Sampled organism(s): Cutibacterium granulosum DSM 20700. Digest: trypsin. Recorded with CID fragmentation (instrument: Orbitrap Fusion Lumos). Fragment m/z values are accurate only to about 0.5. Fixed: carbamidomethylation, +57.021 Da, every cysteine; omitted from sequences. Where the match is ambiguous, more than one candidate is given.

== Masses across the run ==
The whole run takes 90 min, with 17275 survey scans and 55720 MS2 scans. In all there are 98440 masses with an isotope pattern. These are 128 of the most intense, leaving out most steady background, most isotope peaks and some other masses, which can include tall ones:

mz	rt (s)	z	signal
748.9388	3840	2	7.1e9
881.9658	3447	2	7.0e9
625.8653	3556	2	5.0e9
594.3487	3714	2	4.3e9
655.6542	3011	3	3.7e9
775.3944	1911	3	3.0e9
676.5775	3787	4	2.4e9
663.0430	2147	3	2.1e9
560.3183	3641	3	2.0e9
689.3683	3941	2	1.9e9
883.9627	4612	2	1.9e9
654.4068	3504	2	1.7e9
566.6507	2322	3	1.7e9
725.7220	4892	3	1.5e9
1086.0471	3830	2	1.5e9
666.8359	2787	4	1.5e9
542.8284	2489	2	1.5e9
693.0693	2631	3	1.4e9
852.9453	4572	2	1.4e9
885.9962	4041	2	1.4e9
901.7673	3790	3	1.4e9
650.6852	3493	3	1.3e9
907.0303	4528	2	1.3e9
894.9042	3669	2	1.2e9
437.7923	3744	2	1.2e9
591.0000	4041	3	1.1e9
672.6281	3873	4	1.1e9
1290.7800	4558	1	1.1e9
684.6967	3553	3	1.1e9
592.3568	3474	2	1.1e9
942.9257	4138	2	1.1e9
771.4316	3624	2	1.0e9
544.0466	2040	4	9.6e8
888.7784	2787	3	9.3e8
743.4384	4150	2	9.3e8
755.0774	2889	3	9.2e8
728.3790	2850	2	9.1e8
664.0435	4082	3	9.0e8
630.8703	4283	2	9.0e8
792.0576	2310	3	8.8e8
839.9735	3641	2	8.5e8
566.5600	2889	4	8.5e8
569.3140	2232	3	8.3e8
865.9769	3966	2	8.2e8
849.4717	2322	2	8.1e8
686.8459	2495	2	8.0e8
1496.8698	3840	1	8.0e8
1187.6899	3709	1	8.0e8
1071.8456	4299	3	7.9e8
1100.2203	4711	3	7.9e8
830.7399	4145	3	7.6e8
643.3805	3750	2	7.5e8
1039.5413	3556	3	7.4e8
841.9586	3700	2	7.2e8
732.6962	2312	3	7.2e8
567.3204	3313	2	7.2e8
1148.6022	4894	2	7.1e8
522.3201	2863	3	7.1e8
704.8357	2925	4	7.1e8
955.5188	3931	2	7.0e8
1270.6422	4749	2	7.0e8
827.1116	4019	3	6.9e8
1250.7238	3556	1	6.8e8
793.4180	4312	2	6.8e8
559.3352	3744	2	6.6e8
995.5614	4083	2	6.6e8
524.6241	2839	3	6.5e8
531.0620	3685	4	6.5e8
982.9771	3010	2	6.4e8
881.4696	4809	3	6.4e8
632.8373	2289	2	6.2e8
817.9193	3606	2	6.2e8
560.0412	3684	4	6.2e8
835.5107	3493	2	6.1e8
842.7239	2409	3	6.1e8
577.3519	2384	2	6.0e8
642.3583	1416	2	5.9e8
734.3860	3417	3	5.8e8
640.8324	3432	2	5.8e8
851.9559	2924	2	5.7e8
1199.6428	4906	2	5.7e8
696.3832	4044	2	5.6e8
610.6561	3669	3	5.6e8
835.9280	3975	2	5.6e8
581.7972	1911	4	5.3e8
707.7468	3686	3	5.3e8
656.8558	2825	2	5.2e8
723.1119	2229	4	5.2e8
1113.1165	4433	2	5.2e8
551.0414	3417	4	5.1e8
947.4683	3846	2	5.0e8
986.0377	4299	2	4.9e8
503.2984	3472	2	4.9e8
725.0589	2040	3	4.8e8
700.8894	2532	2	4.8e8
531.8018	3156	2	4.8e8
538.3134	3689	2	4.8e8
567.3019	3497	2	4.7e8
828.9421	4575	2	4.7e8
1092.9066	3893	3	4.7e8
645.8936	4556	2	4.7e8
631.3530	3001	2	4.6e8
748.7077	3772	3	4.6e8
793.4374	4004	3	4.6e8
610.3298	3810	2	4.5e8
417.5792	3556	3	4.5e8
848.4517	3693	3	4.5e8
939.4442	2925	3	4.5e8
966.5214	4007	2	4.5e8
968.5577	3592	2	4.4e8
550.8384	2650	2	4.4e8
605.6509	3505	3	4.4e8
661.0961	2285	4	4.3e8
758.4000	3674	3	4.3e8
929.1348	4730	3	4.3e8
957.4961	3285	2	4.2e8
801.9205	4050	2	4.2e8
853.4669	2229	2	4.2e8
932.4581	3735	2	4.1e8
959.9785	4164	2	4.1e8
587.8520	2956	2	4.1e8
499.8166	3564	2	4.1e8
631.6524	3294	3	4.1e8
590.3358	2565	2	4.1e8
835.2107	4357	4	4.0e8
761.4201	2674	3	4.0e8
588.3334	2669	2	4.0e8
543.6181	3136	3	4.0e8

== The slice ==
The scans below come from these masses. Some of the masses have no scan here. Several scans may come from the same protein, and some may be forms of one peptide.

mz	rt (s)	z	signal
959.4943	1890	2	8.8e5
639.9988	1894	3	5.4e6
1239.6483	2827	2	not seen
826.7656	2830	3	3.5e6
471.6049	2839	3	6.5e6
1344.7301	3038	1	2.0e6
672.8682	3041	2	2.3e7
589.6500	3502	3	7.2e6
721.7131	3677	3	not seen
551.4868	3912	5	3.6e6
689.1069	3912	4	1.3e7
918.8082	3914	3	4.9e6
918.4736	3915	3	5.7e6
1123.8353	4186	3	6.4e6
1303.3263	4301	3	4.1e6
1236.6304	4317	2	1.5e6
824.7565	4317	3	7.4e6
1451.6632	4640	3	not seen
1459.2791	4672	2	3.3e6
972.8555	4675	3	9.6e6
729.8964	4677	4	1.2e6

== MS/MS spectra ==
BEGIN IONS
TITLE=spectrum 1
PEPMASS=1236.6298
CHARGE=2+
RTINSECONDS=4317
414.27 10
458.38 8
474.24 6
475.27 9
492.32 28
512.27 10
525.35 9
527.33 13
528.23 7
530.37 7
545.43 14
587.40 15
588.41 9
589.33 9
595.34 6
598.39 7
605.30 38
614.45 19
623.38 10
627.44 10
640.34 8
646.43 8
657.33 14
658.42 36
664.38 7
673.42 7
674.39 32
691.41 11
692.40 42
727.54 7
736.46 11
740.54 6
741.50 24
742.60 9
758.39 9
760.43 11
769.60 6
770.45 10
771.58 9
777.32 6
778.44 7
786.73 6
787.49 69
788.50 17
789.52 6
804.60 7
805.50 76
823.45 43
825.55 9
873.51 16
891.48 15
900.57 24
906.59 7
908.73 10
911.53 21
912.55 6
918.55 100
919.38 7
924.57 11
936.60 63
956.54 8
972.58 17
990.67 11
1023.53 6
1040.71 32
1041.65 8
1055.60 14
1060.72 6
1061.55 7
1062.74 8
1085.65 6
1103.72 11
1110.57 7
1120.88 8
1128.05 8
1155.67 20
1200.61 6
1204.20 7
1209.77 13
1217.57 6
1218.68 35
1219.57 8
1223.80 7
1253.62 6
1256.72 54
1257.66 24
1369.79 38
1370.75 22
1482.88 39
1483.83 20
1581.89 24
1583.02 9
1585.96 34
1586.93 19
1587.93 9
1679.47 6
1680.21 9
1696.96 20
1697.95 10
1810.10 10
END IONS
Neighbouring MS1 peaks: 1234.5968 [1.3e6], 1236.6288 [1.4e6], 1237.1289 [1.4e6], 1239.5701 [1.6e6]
Peak annotations: 525.35: y(4), 741.50: y(6) +SE, 911.53: y(8) +GI, 1040.71: y(9) +E, 1155.67: y(10) +D, 1256.72: y(11) +T, 1369.79: y(12) +I, 1482.88: y(13) +L, 1581.89: y(14) +V, 1696.96: y(15) +D, 1810.10: y(16) +I, 891.48: b(8), 990.67: b(9) +V, 1103.72: b(10) +L, 1023.53: y(9)-17, 530.37: b(5)-18, 758.39: b(7)-18, 873.51: b(8)-18, 972.58: b(9)-18, 1085.65: b(10)-18, 742.60: y(6) iso1, 912.55: y(8) iso1, 1041.65: y(9) iso1, 1257.66: y(11) iso1, 1370.75: y(12) iso1, 1483.83: y(13) iso1, 1583.02: y(14) iso1, 1697.95: y(15) iso1
Suggested sequence: FATLDDIDVLITDEGISEHQLK, 0.99
From: Lactose phosphotransferase system repressor (H641_03692, U1EZT6)

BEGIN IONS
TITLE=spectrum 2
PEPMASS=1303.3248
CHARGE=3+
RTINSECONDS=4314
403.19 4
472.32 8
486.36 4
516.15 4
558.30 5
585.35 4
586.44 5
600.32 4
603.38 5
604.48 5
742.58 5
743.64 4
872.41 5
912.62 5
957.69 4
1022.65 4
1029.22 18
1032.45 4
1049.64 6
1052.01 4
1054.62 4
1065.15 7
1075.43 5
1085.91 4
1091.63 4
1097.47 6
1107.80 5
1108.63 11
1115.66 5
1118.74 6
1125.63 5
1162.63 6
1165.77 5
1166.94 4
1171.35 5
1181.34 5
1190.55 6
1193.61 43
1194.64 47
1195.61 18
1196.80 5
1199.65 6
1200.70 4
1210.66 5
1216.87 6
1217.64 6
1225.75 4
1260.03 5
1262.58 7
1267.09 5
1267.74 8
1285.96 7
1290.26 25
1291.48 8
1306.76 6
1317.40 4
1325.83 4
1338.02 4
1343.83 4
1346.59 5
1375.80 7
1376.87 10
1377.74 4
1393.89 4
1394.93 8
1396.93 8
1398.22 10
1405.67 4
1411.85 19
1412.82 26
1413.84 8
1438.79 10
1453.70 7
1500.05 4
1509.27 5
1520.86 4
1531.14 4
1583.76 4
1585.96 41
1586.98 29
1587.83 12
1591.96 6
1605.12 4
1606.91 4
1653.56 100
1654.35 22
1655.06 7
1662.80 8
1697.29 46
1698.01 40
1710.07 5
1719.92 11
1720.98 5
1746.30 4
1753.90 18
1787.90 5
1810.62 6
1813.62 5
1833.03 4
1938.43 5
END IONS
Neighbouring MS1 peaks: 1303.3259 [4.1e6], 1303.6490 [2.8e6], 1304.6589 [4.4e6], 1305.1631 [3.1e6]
Peak annotations: 1029.22: y(20)(2+), 1065.15: y(21)(2+) +A, 1108.63: y(22)(2+) +S, 1290.26: y(25)(2+) +FTD, 1453.70: y(28)(2+) +LTI, 1653.56: y(32)(2+), 403.19: b(4), 603.38: b(6) +LS, 1115.66: b(11), 1394.93: b(28)(2+), 585.35: b(6)-18, 1199.65: b(12)-17, 1833.03: b(18)-18, 1697.29: b(33)(2+) or y(33)(2+), 1200.70: b(12)-17 iso1
Suggested sequence: FAALLSPSSQLTIFTDSAPVATSASTHSTCDVQ(deam)LIGGR, 0.35
From: Lactose phosphotransferase system repressor (H641_03692, U1EZT6), if the peptide is right

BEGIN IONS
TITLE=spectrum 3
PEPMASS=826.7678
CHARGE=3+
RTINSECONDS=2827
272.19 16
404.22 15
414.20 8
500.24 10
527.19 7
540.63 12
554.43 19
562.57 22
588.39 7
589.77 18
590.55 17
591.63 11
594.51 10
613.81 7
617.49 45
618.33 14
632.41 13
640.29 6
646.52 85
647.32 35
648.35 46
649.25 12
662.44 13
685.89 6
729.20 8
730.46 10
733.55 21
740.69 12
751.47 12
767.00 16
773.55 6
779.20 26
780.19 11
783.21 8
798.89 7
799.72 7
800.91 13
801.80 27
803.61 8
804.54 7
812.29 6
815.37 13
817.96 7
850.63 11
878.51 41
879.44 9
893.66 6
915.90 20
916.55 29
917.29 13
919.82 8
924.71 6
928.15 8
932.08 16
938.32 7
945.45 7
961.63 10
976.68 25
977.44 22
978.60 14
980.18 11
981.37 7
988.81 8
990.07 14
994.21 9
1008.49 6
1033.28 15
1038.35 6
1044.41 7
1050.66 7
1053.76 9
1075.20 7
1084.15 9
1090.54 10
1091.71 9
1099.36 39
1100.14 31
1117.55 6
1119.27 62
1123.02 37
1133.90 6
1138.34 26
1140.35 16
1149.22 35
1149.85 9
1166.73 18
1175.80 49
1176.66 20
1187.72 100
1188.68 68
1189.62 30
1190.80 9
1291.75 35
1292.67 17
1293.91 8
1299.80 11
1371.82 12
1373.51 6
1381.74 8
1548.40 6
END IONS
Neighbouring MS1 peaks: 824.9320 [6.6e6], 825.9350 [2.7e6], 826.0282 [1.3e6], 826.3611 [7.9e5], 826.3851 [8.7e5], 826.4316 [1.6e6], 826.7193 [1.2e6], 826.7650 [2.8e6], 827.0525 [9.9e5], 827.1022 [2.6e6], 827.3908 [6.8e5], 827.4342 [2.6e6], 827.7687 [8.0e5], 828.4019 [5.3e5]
Peak annotations: 648.35: y(7), 878.51: y(9) +VM, 1187.72: y(12) +PIV, 594.51: y(12)(2+), 1371.82: y(14) +AL, 1008.49: b(9), 554.43: b(10)(2+) +V, 589.77: b(11)(2+) +A, 1291.75: b(12) +L, 646.52: b(12)(2+), 751.47: b(14)(2+) +PI, 800.91: b(15)(2+) +V, 850.63: b(16)(2+) +V, 915.90: b(17)(2+) +M, 994.21: b(19)(2+) +GV, 1138.34: b(22)(2+) +CGA, 1166.73: b(23)(2+) +G, 1090.54: y(11) or b(10)-17, 649.25: y(7) iso1, 879.44: y(9) iso1, 1188.68: y(12) iso1, 1292.67: b(12) iso1
Suggested sequence: SAPTCRPTHVALPIVVMGVCGAGK, 0.99
From: Gluconokinase (H641_07322, U1EVU1)

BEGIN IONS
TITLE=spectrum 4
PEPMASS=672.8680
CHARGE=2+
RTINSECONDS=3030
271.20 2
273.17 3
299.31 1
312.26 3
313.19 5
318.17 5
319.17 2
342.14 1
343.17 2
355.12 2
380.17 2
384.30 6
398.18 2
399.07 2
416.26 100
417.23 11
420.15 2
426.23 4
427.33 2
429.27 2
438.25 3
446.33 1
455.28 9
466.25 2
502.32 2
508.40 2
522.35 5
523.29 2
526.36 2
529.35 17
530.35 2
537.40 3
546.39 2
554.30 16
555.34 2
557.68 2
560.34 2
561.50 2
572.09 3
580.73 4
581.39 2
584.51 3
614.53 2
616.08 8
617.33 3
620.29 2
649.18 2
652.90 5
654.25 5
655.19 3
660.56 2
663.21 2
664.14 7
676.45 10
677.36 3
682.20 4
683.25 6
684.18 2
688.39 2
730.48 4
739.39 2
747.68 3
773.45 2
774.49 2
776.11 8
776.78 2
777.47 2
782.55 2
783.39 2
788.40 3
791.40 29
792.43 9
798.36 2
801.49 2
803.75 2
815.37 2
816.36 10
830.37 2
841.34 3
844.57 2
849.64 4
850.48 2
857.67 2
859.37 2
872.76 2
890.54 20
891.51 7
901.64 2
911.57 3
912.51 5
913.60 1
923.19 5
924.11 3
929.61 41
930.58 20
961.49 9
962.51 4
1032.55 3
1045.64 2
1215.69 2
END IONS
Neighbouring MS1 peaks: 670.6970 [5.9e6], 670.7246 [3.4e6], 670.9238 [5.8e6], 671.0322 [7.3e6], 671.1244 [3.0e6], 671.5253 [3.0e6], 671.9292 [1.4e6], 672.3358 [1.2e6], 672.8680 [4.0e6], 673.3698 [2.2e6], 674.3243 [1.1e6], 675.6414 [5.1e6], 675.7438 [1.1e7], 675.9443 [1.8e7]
Peak annotations: 416.26: y(4), 529.35: y(5) +L, 676.45: y(6) +F, 791.40: y(7) +D, 890.54: y(8) +V, 961.49: y(9) +A, 1032.55: y(10) +A, 313.19: b(3) +IAQ, 384.30: b(4) +A, 455.28: b(5) +A, 554.30: b(6) +V, 816.36: b(8) +DF, 929.61: b(9) +L, 438.25: b(5)-17, 537.40: b(6)-17, 911.57: b(9)-18, 912.51: b(9)-17, 417.23: y(4) iso1, 530.35: y(5) iso1, 555.34: b(6) iso1, 677.36: y(6) iso1, 792.43: y(7) iso1, 891.51: y(8) iso1, 913.60: b(9)-17 iso1, 930.58: b(9) iso1, 962.51: y(9) iso1
Suggested sequence: IAQAAVDFLPSGR, 0.99
From: Lactose phosphotransferase system repressor (H641_03692, U1EZT6)

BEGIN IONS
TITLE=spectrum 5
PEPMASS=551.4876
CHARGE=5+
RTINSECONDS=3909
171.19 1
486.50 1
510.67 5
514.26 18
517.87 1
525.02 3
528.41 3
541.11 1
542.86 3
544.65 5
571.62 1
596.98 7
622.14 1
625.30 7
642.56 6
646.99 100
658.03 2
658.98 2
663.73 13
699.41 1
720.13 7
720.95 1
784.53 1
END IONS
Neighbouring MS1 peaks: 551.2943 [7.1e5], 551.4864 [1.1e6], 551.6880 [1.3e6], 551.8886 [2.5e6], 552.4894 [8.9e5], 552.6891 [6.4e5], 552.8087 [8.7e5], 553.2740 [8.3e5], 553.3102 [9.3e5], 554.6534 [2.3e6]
Peak annotations: 528.41: y(4)
Suggested sequence: GLSLTDEDRKPWLTAVGSWLTDHR, 0.90
From: Gluconokinase (H641_07322, U1EVU1)

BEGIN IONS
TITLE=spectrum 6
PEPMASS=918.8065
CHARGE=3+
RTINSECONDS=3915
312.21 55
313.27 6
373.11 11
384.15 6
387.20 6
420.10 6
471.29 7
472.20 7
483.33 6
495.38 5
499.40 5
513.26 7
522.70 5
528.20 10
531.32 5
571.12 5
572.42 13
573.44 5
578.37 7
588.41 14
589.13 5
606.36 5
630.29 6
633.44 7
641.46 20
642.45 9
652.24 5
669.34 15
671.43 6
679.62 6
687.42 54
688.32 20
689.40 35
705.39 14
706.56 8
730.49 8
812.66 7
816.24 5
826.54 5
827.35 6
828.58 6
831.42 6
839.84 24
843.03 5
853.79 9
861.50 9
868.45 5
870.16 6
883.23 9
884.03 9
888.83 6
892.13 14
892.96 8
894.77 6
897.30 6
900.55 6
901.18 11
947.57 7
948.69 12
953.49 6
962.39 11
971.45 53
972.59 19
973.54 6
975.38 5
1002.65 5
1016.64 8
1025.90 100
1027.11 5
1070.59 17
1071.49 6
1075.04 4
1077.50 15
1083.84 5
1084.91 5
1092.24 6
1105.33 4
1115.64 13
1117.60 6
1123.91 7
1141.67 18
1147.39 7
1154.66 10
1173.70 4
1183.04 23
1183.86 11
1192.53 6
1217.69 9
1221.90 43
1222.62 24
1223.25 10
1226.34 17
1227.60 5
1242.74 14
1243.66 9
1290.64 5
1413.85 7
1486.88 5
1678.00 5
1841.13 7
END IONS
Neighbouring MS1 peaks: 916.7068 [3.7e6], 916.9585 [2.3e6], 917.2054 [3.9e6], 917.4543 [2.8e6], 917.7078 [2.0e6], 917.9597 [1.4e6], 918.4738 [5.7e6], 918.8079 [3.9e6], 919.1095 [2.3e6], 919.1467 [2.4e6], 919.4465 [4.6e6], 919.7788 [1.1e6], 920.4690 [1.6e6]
Peak annotations: 312.21: y(2) +HR, 528.20: y(4) +TD, 641.46: y(5) +L, 971.45: y(8) +GSW, 1070.59: y(9) +V, 1141.67: y(10) +A, 1242.74: y(11) +T, 884.03: y(15)(2+), 962.39: y(16)(2+) +R, 472.20: b(5), 831.42: b(8) +DED, 1115.64: b(10) +RK, 892.13: b(16)(2+), 705.39: b(19)(3+) +GSW, 1221.90: b(22)(2+) +LTD, 883.23: b(16)-18(2+), 642.45: y(5) iso1, 972.59: y(8) iso1, 1071.49: y(9) iso1, 1243.66: y(11) iso1
Suggested sequence: GLSLTDEDRKPWLTAVGSWLTDHR selected as M+1, 0.99
From: Gluconokinase (H641_07322, U1EVU1)

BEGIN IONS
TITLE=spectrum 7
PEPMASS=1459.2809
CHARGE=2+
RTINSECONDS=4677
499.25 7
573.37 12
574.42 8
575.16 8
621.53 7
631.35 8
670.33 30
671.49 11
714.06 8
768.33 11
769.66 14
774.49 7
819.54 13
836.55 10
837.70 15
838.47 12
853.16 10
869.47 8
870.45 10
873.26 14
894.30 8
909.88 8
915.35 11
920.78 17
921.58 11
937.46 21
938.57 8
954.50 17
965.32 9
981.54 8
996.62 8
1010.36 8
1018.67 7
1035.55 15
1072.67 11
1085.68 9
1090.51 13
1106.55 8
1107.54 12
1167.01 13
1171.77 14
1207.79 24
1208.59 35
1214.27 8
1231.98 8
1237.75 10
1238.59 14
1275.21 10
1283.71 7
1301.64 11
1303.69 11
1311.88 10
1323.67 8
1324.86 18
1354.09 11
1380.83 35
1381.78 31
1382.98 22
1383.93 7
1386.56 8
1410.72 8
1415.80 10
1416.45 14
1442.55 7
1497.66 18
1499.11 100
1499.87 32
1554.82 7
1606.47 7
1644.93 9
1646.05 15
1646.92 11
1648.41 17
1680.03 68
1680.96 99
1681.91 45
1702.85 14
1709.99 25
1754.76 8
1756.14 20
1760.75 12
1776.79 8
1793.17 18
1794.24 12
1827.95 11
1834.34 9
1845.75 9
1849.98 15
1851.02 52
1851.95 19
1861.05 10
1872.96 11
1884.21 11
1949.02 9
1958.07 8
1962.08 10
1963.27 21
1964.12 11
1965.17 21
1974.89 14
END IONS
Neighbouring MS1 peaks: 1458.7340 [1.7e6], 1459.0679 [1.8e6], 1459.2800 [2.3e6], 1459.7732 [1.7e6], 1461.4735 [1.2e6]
Peak annotations: 573.37: y(6), 670.33: y(7) +P, 920.78: y(9) +LH, 1035.55: y(10) +D, 1207.79: y(12) +GD, 1680.03: y(16), 1793.17: y(17) +L, 1849.98: y(18) +G, 1963.27: y(19) +L, 954.50: b(10), 1237.75: b(13) +LGL, 1709.99: b(17), 1208.59: b(24)(2+), 1018.67: y(10)-17, 837.70: b(9)-18, 1106.55: b(12)-18, 671.49: y(7) iso1, 921.58: y(9) iso1, 1794.24: y(17) iso1, 1964.12: y(19) iso1
Suggested sequence: SVIGAQLADVLGLPFLDGDDLHPAANVAK selected as M+1, 0.75 or SVIGAQLADVLGLPFLDGDDLHPAAN(deam)VAK, 0.15
The extra dalton could be deamidation or an isotope peak.
From: Gluconokinase (H641_07322, U1EVU1)

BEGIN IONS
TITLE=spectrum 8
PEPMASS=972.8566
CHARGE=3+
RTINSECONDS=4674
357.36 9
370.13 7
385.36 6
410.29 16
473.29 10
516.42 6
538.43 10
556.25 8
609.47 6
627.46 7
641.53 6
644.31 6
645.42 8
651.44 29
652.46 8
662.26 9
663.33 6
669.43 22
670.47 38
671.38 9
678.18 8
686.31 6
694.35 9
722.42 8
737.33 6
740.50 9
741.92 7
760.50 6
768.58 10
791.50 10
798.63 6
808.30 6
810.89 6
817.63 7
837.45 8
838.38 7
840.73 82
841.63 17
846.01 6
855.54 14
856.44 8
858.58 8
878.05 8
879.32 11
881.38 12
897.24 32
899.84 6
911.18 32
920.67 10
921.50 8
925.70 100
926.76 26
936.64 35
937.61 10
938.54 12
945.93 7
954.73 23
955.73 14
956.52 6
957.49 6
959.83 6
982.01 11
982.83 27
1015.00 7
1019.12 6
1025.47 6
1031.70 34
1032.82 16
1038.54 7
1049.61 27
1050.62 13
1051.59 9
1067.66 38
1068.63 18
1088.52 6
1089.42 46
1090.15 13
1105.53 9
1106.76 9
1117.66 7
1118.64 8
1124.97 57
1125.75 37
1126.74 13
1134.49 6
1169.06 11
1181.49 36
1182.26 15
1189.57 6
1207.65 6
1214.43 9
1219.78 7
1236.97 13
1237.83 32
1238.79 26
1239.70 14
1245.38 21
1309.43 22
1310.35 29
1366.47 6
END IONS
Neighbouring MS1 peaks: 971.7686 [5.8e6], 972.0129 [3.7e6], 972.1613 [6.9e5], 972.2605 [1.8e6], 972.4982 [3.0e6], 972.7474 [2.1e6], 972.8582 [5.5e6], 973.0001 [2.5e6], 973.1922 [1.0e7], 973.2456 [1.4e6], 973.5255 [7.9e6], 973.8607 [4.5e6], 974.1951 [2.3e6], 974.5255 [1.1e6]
Peak annotations: 670.47: y(7), 920.67: y(9) +LH, 1207.65: y(12) +GDD, 840.73: y(16)(2+), 897.24: y(17)(2+) +L, 925.70: y(18)(2+) +G, 982.01: y(19)(2+) +L, 1031.70: y(20)(2+) +V, 1089.42: y(21)(2+) +D, 1124.97: y(22)(2+) +A, 1181.49: y(23)(2+) +L, 1245.38: y(24)(2+) +Q, 1309.43: y(26)(2+) +GA, 911.18: y(27)(3+) +I, 357.36: b(4), 669.43: b(7) +AQL, 740.50: b(8) +A, 855.54: b(9) +D, 954.73: b(10) +V, 1067.66: b(11) +L, 1237.83: b(13) +GL, 410.29: b(5)-18, 538.43: b(6)-18, 651.44: b(7)-18, 722.42: b(8)-18, 837.45: b(9)-18, 936.64: b(10)-18, 1049.61: b(11)-18, 1106.76: b(12)-18, 1219.78: b(13)-18, 671.38: y(7) iso1, 856.44: b(9) iso1, 955.73: b(10) iso1, 1068.63: b(11) iso1, 1238.79: b(13) iso1
Suggested sequence: SVIGAQLADVLGLPFLDGDDLHPAANVAK, 0.99
From: Gluconokinase (H641_07322, U1EVU1)

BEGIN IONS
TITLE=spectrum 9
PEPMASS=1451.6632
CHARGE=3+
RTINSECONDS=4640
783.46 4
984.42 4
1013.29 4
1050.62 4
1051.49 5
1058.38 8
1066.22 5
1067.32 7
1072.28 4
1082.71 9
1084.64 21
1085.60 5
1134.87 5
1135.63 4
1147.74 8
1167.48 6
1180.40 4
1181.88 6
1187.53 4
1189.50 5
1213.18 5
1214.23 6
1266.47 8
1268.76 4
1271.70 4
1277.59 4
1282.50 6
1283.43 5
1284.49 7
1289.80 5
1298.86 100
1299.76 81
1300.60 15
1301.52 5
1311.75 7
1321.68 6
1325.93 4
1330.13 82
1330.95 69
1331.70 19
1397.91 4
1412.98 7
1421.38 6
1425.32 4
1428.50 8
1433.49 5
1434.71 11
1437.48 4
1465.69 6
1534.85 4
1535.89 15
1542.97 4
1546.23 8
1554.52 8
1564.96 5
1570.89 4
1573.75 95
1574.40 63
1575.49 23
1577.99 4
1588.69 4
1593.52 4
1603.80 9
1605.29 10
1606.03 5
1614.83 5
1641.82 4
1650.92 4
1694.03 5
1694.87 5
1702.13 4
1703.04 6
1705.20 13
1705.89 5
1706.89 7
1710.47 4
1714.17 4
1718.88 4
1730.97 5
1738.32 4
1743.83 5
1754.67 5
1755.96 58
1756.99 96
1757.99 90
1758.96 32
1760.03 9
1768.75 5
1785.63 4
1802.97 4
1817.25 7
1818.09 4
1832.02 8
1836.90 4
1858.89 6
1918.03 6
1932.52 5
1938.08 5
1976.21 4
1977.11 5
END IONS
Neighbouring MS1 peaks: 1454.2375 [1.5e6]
Peak annotations: none
Suggested sequence: unidentified

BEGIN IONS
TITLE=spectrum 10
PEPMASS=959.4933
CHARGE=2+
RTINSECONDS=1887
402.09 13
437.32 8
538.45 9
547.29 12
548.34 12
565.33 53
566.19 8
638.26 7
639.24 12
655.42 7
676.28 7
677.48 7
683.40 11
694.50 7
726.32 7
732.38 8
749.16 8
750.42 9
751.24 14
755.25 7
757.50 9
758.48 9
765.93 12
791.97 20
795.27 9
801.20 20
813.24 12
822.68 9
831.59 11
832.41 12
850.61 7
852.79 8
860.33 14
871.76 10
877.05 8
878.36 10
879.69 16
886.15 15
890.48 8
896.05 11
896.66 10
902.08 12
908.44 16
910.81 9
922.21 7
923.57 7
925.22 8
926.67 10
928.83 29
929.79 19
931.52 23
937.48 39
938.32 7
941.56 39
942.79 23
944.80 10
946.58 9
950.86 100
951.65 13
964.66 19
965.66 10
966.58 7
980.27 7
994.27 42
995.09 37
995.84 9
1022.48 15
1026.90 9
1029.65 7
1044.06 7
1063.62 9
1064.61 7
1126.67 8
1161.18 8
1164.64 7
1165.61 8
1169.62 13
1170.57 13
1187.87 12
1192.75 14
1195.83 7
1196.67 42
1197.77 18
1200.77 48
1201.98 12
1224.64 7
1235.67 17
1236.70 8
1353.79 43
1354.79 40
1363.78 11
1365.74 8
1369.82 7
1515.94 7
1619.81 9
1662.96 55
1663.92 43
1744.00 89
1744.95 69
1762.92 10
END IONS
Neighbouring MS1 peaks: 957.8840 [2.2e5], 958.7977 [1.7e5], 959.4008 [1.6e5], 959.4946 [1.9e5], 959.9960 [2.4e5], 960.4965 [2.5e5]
Peak annotations: 565.33: y(4), 694.50: y(5) +E, 964.66: y(8) +GNV, 1063.62: y(9) +V, 1164.64: y(10) +T, 1235.67: y(11) +A, 1363.78: y(12) +Q, 1662.96: y(15) +PTT, 683.40: b(6), 1224.64: b(12), 1353.79: b(13) +E, 1744.00: b(16) +QFD, 890.48: y(7)-17, 946.58: y(8)-18, 538.45: b(5)-17, 655.42: a(6), 926.67: a(9), 437.32: y(3) or b(4)-17, 950.86: precursor-18(2+), 566.19: y(4) iso1, 965.66: y(8) iso1, 1064.61: y(9) iso1, 1236.70: y(11) iso1, 1354.79: b(13) iso1, 1663.92: y(15) iso1, 1744.95: b(16) iso1
Suggested sequence: VRPTTQATVGNVEQFDR, 0.99
From: Lactose phosphotransferase system repressor (H641_03692, U1EZT6)

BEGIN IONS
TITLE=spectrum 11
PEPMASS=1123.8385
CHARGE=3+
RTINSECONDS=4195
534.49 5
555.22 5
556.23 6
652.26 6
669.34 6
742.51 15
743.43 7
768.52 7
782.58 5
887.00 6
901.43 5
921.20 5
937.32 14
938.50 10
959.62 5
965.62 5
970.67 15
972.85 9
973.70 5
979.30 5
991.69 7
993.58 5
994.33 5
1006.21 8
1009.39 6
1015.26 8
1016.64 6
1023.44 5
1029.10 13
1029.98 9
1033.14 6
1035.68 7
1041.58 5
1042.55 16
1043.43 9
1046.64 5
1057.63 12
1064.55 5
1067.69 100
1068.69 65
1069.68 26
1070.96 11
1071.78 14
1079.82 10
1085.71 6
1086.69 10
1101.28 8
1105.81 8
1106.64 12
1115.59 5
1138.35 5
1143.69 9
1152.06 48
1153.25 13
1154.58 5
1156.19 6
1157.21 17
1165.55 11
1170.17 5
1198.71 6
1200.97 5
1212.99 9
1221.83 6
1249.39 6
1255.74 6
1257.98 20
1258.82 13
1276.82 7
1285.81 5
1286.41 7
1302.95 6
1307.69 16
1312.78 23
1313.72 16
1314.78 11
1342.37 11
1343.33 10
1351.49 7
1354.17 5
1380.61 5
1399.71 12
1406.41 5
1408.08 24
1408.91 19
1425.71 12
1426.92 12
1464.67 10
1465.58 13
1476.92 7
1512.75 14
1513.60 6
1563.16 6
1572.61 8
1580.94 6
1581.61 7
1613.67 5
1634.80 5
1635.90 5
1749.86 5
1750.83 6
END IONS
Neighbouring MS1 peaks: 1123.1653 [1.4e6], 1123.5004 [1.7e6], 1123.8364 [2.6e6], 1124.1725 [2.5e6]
Peak annotations: none
Suggested sequence: no reliable match

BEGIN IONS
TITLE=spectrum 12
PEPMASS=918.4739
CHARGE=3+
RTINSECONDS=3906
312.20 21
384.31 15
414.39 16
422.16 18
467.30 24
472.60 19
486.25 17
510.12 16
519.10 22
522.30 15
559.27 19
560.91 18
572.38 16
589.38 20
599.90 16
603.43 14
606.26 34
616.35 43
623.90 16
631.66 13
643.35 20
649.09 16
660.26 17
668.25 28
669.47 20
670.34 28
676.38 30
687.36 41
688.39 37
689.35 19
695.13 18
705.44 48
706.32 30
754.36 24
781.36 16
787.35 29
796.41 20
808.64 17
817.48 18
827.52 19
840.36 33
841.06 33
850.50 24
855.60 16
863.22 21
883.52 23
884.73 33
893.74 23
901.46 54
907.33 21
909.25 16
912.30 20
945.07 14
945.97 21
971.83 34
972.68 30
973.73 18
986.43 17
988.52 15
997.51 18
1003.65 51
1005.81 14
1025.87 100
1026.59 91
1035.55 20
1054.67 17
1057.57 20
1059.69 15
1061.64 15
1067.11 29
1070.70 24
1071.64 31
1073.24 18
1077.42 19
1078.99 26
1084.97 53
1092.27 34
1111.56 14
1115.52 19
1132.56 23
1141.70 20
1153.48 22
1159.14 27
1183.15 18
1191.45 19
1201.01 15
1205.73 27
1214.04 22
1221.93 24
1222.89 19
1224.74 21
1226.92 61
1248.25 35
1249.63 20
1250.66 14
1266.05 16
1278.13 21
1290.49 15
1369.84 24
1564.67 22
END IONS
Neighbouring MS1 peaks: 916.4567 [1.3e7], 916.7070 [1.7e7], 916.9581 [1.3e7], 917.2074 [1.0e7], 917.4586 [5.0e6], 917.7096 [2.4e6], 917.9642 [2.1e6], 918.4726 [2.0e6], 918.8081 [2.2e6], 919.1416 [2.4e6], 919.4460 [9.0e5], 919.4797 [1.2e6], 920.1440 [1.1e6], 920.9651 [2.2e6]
Peak annotations: 312.20: y(2) +HR, 827.52: y(6), 414.39: y(6)(2+), 1070.70: y(9) +VGS, 1115.52: b(10), 705.44: b(19)(3+), 1221.93: b(22)(2+) +LTD, 1290.49: b(23)(2+) +H, 1141.70: y(10) or y(19)(2+)
Suggested sequence: GLSLTDEDRKPWLTAVGSWLTDHR, 0.90
From: Gluconokinase (H641_07322, U1EVU1)

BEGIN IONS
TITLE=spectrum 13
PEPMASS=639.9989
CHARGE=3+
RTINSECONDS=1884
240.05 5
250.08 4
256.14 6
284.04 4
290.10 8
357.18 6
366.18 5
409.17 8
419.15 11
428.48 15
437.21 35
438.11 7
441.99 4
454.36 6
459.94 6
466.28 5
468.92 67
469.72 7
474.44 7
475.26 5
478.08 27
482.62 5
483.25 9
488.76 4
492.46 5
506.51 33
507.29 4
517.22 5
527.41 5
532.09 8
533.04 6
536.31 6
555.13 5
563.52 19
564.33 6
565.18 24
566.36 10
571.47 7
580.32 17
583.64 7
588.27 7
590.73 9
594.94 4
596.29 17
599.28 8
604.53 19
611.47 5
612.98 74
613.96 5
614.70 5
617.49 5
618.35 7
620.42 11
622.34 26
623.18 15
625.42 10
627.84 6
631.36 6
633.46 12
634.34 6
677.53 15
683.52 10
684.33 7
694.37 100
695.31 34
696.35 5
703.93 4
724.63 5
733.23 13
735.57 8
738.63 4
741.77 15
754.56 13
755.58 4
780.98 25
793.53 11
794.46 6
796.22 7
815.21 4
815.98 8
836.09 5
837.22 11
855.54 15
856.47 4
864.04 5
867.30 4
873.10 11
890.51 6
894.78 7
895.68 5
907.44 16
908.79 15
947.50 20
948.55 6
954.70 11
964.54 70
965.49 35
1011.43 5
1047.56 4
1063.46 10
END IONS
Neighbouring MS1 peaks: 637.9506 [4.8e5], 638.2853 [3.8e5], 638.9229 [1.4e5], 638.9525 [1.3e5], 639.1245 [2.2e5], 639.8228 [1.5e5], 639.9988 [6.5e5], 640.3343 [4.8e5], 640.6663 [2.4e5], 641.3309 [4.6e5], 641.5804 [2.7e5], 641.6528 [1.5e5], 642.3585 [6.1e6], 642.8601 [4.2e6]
The same neutral mass as scan 10, in a different charge state and at about the same time. Recurring here: that scan's b(6), y(4), y(5), y(8) and y(9).
Peak annotations: 290.10: y(2) +DR, 437.21: y(3) +F, 565.18: y(4) +Q, 694.37: y(5) +E, 793.53: y(6) +V, 907.44: y(7) +N, 964.54: y(8) +G, 1063.46: y(9) +V, 618.35: y(11)(2+) +AT, 256.14: b(2) +VR, 454.36: b(4) +PT, 683.52: b(6) +TQ, 754.56: b(7) +A, 855.54: b(8) +T, 428.48: b(8)(2+), 954.70: b(9) +V, 478.08: b(9)(2+), 506.51: b(10)(2+) +G, 563.52: b(11)(2+) +N, 612.98: b(12)(2+) +V, 677.53: b(13)(2+) +E, 741.77: b(14)(2+) +Q, 947.50: y(8)-17, 468.92: b(9)-18(2+), 438.11: y(3) iso1, 566.36: y(4) iso1, 695.31: y(5) iso1, 755.58: b(7) iso1, 794.46: y(6) iso1, 856.47: b(8) iso1, 948.55: y(8)-17 iso1, 965.49: y(8) iso1
Suggested sequence: VRPTTQATVGNVEQFDR, 0.99
From: Lactose phosphotransferase system repressor (H641_03692, U1EZT6)

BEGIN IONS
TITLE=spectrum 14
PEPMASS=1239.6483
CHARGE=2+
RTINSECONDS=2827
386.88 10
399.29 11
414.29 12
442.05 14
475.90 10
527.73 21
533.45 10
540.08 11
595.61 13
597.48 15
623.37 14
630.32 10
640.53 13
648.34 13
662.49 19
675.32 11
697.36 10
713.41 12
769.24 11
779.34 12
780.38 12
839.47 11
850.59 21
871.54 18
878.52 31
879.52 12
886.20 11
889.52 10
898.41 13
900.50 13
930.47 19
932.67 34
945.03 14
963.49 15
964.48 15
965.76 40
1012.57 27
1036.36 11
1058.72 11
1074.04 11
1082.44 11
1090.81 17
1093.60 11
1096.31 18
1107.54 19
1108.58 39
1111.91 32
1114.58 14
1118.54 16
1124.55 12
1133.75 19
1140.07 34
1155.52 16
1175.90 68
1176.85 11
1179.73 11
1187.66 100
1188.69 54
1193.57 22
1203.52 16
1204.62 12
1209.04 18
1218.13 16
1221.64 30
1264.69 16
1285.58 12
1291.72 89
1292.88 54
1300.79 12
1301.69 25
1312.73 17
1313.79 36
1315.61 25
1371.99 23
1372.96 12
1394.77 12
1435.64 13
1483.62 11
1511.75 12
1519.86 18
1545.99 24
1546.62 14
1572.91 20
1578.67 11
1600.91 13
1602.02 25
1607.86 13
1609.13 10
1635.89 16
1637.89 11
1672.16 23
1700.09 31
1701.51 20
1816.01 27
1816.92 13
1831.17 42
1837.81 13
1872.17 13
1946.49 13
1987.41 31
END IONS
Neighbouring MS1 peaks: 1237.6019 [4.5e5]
The same neutral mass as scan 3, in a different charge state and at about the same time. The peaks in common include scan 3's b(12), y(7), y(9), y(12) and y(14).
Peak annotations: 648.34: y(7), 779.34: y(8) +M, 878.52: y(9) +V, 1090.81: y(11) +IV, 1187.66: y(12) +P, 1300.79: y(13) +L, 1371.99: y(14) +A, 1607.86: y(16) +HV, 871.54: b(8), 1107.54: b(10) +HV, 1291.72: b(12) +AL, 1600.91: b(15) +PIV, 1700.09: b(16) +V, 1831.17: b(17) +M, 1987.41: b(19) +GV, 879.52: y(9) iso1, 1188.69: y(12) iso1, 1292.88: b(12) iso1, 1372.96: y(14) iso1
Suggested sequence: SAPTCRPTHVALPIVVMGVCGAGK, 0.90
From: Gluconokinase (H641_07322, U1EVU1)

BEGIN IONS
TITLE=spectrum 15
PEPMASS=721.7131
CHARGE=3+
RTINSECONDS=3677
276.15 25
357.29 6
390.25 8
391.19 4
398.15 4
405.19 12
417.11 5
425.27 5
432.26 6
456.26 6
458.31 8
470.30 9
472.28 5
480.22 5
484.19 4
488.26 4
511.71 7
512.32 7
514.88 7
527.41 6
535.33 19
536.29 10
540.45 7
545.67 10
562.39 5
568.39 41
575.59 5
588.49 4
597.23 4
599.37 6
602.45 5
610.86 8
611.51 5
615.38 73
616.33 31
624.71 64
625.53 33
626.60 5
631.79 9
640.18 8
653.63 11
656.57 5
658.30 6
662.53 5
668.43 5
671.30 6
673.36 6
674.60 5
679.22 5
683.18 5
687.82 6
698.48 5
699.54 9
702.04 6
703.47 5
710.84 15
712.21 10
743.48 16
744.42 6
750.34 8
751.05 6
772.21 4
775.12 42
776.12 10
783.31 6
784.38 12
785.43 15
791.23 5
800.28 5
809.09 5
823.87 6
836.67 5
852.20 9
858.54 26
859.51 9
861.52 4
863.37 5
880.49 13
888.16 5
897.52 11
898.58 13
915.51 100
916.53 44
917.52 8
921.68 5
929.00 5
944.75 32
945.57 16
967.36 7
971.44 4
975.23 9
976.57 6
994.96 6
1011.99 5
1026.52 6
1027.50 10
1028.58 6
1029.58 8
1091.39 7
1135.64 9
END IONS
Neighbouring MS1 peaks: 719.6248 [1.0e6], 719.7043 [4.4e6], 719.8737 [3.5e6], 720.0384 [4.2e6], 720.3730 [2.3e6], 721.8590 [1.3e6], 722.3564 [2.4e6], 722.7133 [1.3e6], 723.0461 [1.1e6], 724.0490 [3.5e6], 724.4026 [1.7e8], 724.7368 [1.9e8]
Peak annotations: 405.19: y(3) +ETR, 615.38: y(5) +PL, 743.48: y(6) +Q, 858.54: y(7) +D, 915.51: y(8) +G, 535.33: b(6), 703.47: b(8) +PA, 1135.64: b(12), 568.39: b(12)(2+), 624.71: b(13)(2+) +L, 653.63: b(14)(2+) +G, 710.84: b(15)(2+) +D, 775.12: b(16)(2+) +Q, 944.75: b(19)(2+) +PLE, 897.52: y(8)-18, 276.15: y(2) or b(3)-18, 616.33: y(5) iso1, 744.42: y(6) iso1, 859.51: y(7) iso1, 916.53: y(8) iso1
Suggested sequence: VHGGAIPAGFDLLGDQPLETR, 0.99
From: Lactose phosphotransferase system repressor (H641_03692, U1EZT6)

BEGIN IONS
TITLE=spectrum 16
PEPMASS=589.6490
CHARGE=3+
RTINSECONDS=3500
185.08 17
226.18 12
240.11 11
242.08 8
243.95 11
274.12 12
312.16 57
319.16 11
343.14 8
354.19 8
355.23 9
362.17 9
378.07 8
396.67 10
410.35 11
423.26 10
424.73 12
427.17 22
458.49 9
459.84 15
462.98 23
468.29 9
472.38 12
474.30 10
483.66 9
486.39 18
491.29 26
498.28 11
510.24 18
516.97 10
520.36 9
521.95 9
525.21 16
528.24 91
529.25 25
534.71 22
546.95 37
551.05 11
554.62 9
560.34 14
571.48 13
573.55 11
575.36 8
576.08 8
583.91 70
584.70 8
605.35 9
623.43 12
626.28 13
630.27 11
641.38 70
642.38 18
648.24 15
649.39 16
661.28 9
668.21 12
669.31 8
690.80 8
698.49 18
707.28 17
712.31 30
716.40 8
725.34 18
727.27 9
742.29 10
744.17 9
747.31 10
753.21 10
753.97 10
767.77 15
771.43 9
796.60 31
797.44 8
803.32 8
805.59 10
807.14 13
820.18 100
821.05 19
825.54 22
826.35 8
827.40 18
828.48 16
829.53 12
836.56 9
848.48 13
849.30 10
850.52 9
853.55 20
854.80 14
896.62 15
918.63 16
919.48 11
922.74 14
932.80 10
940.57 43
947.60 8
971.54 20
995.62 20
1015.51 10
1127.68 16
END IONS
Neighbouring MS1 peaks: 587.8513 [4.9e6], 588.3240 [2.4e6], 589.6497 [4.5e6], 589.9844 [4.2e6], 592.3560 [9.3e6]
Peak annotations: 312.16: y(2) +HR, 427.17: y(3) +D, 528.24: y(4) +T, 641.38: y(5) +L, 827.40: y(6) +W, 971.54: y(8) +GS, 486.39: y(8)(2+), 571.48: y(10)(2+) +AV, 771.43: y(13)(2+) +WLT, 820.18: y(14)(2+) +P, 546.95: y(14)(3+), 226.18: b(2) +KP, 626.28: b(5) +WLT, 796.60: b(7) +AV, 853.55: b(8) +G, 940.57: b(9) +S, 583.91: precursor-18(3+), 529.25: y(4) iso1, 642.38: y(5) iso1, 797.44: b(7) iso1
Suggested sequence: KPWLTAVGSWLTDHR, 0.98
From: Gluconokinase (H641_07322, U1EVU1)

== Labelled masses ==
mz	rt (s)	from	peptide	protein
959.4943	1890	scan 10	VRPTTQATVGNVEQFDR	Lactose phosphotransferase system repressor (U1EZT6)
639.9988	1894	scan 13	VRPTTQATVGNVEQFDR	Lactose phosphotransferase system repressor (U1EZT6)
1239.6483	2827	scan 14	SAPTCRPTHVALPIVVMGVCGAGK	Gluconokinase (U1EVU1)
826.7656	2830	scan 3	SAPTCRPTHVALPIVVMGVCGAGK	Gluconokinase (U1EVU1)
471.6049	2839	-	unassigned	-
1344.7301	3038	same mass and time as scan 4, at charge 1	IAQAAVDFLPSGR	Lactose phosphotransferase system repressor (U1EZT6)
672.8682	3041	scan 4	IAQAAVDFLPSGR	Lactose phosphotransferase system repressor (U1EZT6)
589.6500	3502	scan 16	KPWLTAVGSWLTDHR	Gluconokinase (U1EVU1)
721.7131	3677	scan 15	VHGGAIPAGFDLLGDQPLETR	Lactose phosphotransferase system repressor (U1EZT6)
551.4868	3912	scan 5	GLSLTDEDRKPWLTAVGSWLTDHR	Gluconokinase (U1EVU1)
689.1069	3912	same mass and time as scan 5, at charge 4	GLSLTDEDRKPWLTAVGSWLTDHR	Gluconokinase (U1EVU1)
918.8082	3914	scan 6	GLSLTDEDRKPWLTAVGSWLTDHR selected as M+1	Gluconokinase (U1EVU1)
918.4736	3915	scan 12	GLSLTDEDRKPWLTAVGSWLTDHR	Gluconokinase (U1EVU1)
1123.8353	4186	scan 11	unassigned	-
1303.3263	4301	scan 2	FAALLSPSSQLTIFTDSAPVATSASTHSTCDVQ(deam)LIGGR (only a guess)	Lactose phosphotransferase system repressor (U1EZT6), if the peptide is right
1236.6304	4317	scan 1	FATLDDIDVLITDEGISEHQLK	Lactose phosphotransferase system repressor (U1EZT6)
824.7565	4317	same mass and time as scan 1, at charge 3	FATLDDIDVLITDEGISEHQLK	Lactose phosphotransferase system repressor (U1EZT6)
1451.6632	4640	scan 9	unassigned	-
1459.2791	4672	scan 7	SVIGAQLADVLGLPFLDGDDLHPAANVAK selected as M+1 (uncertain)	Gluconokinase (U1EVU1)
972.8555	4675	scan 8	SVIGAQLADVLGLPFLDGDDLHPAANVAK	Gluconokinase (U1EVU1)
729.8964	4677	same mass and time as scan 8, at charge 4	SVIGAQLADVLGLPFLDGDDLHPAANVAK	Gluconokinase (U1EVU1)

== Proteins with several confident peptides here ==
- Scans 1, 4, 10, 13 and 15: 4 peptides of Lactose phosphotransferase system repressor (H641_03692, U1EZT6). These scans cover residues 52-72, 83-95, 147-163 and 220-241 of its 253 residues. Scan 2 may belong here too.
- Scans 3, 5, 6, 7, 8, 12, 14 and 16: 4 peptides of Gluconokinase (H641_07322, U1EVU1). These scans cover residues 2-54 and 58-81 of its 178 residues.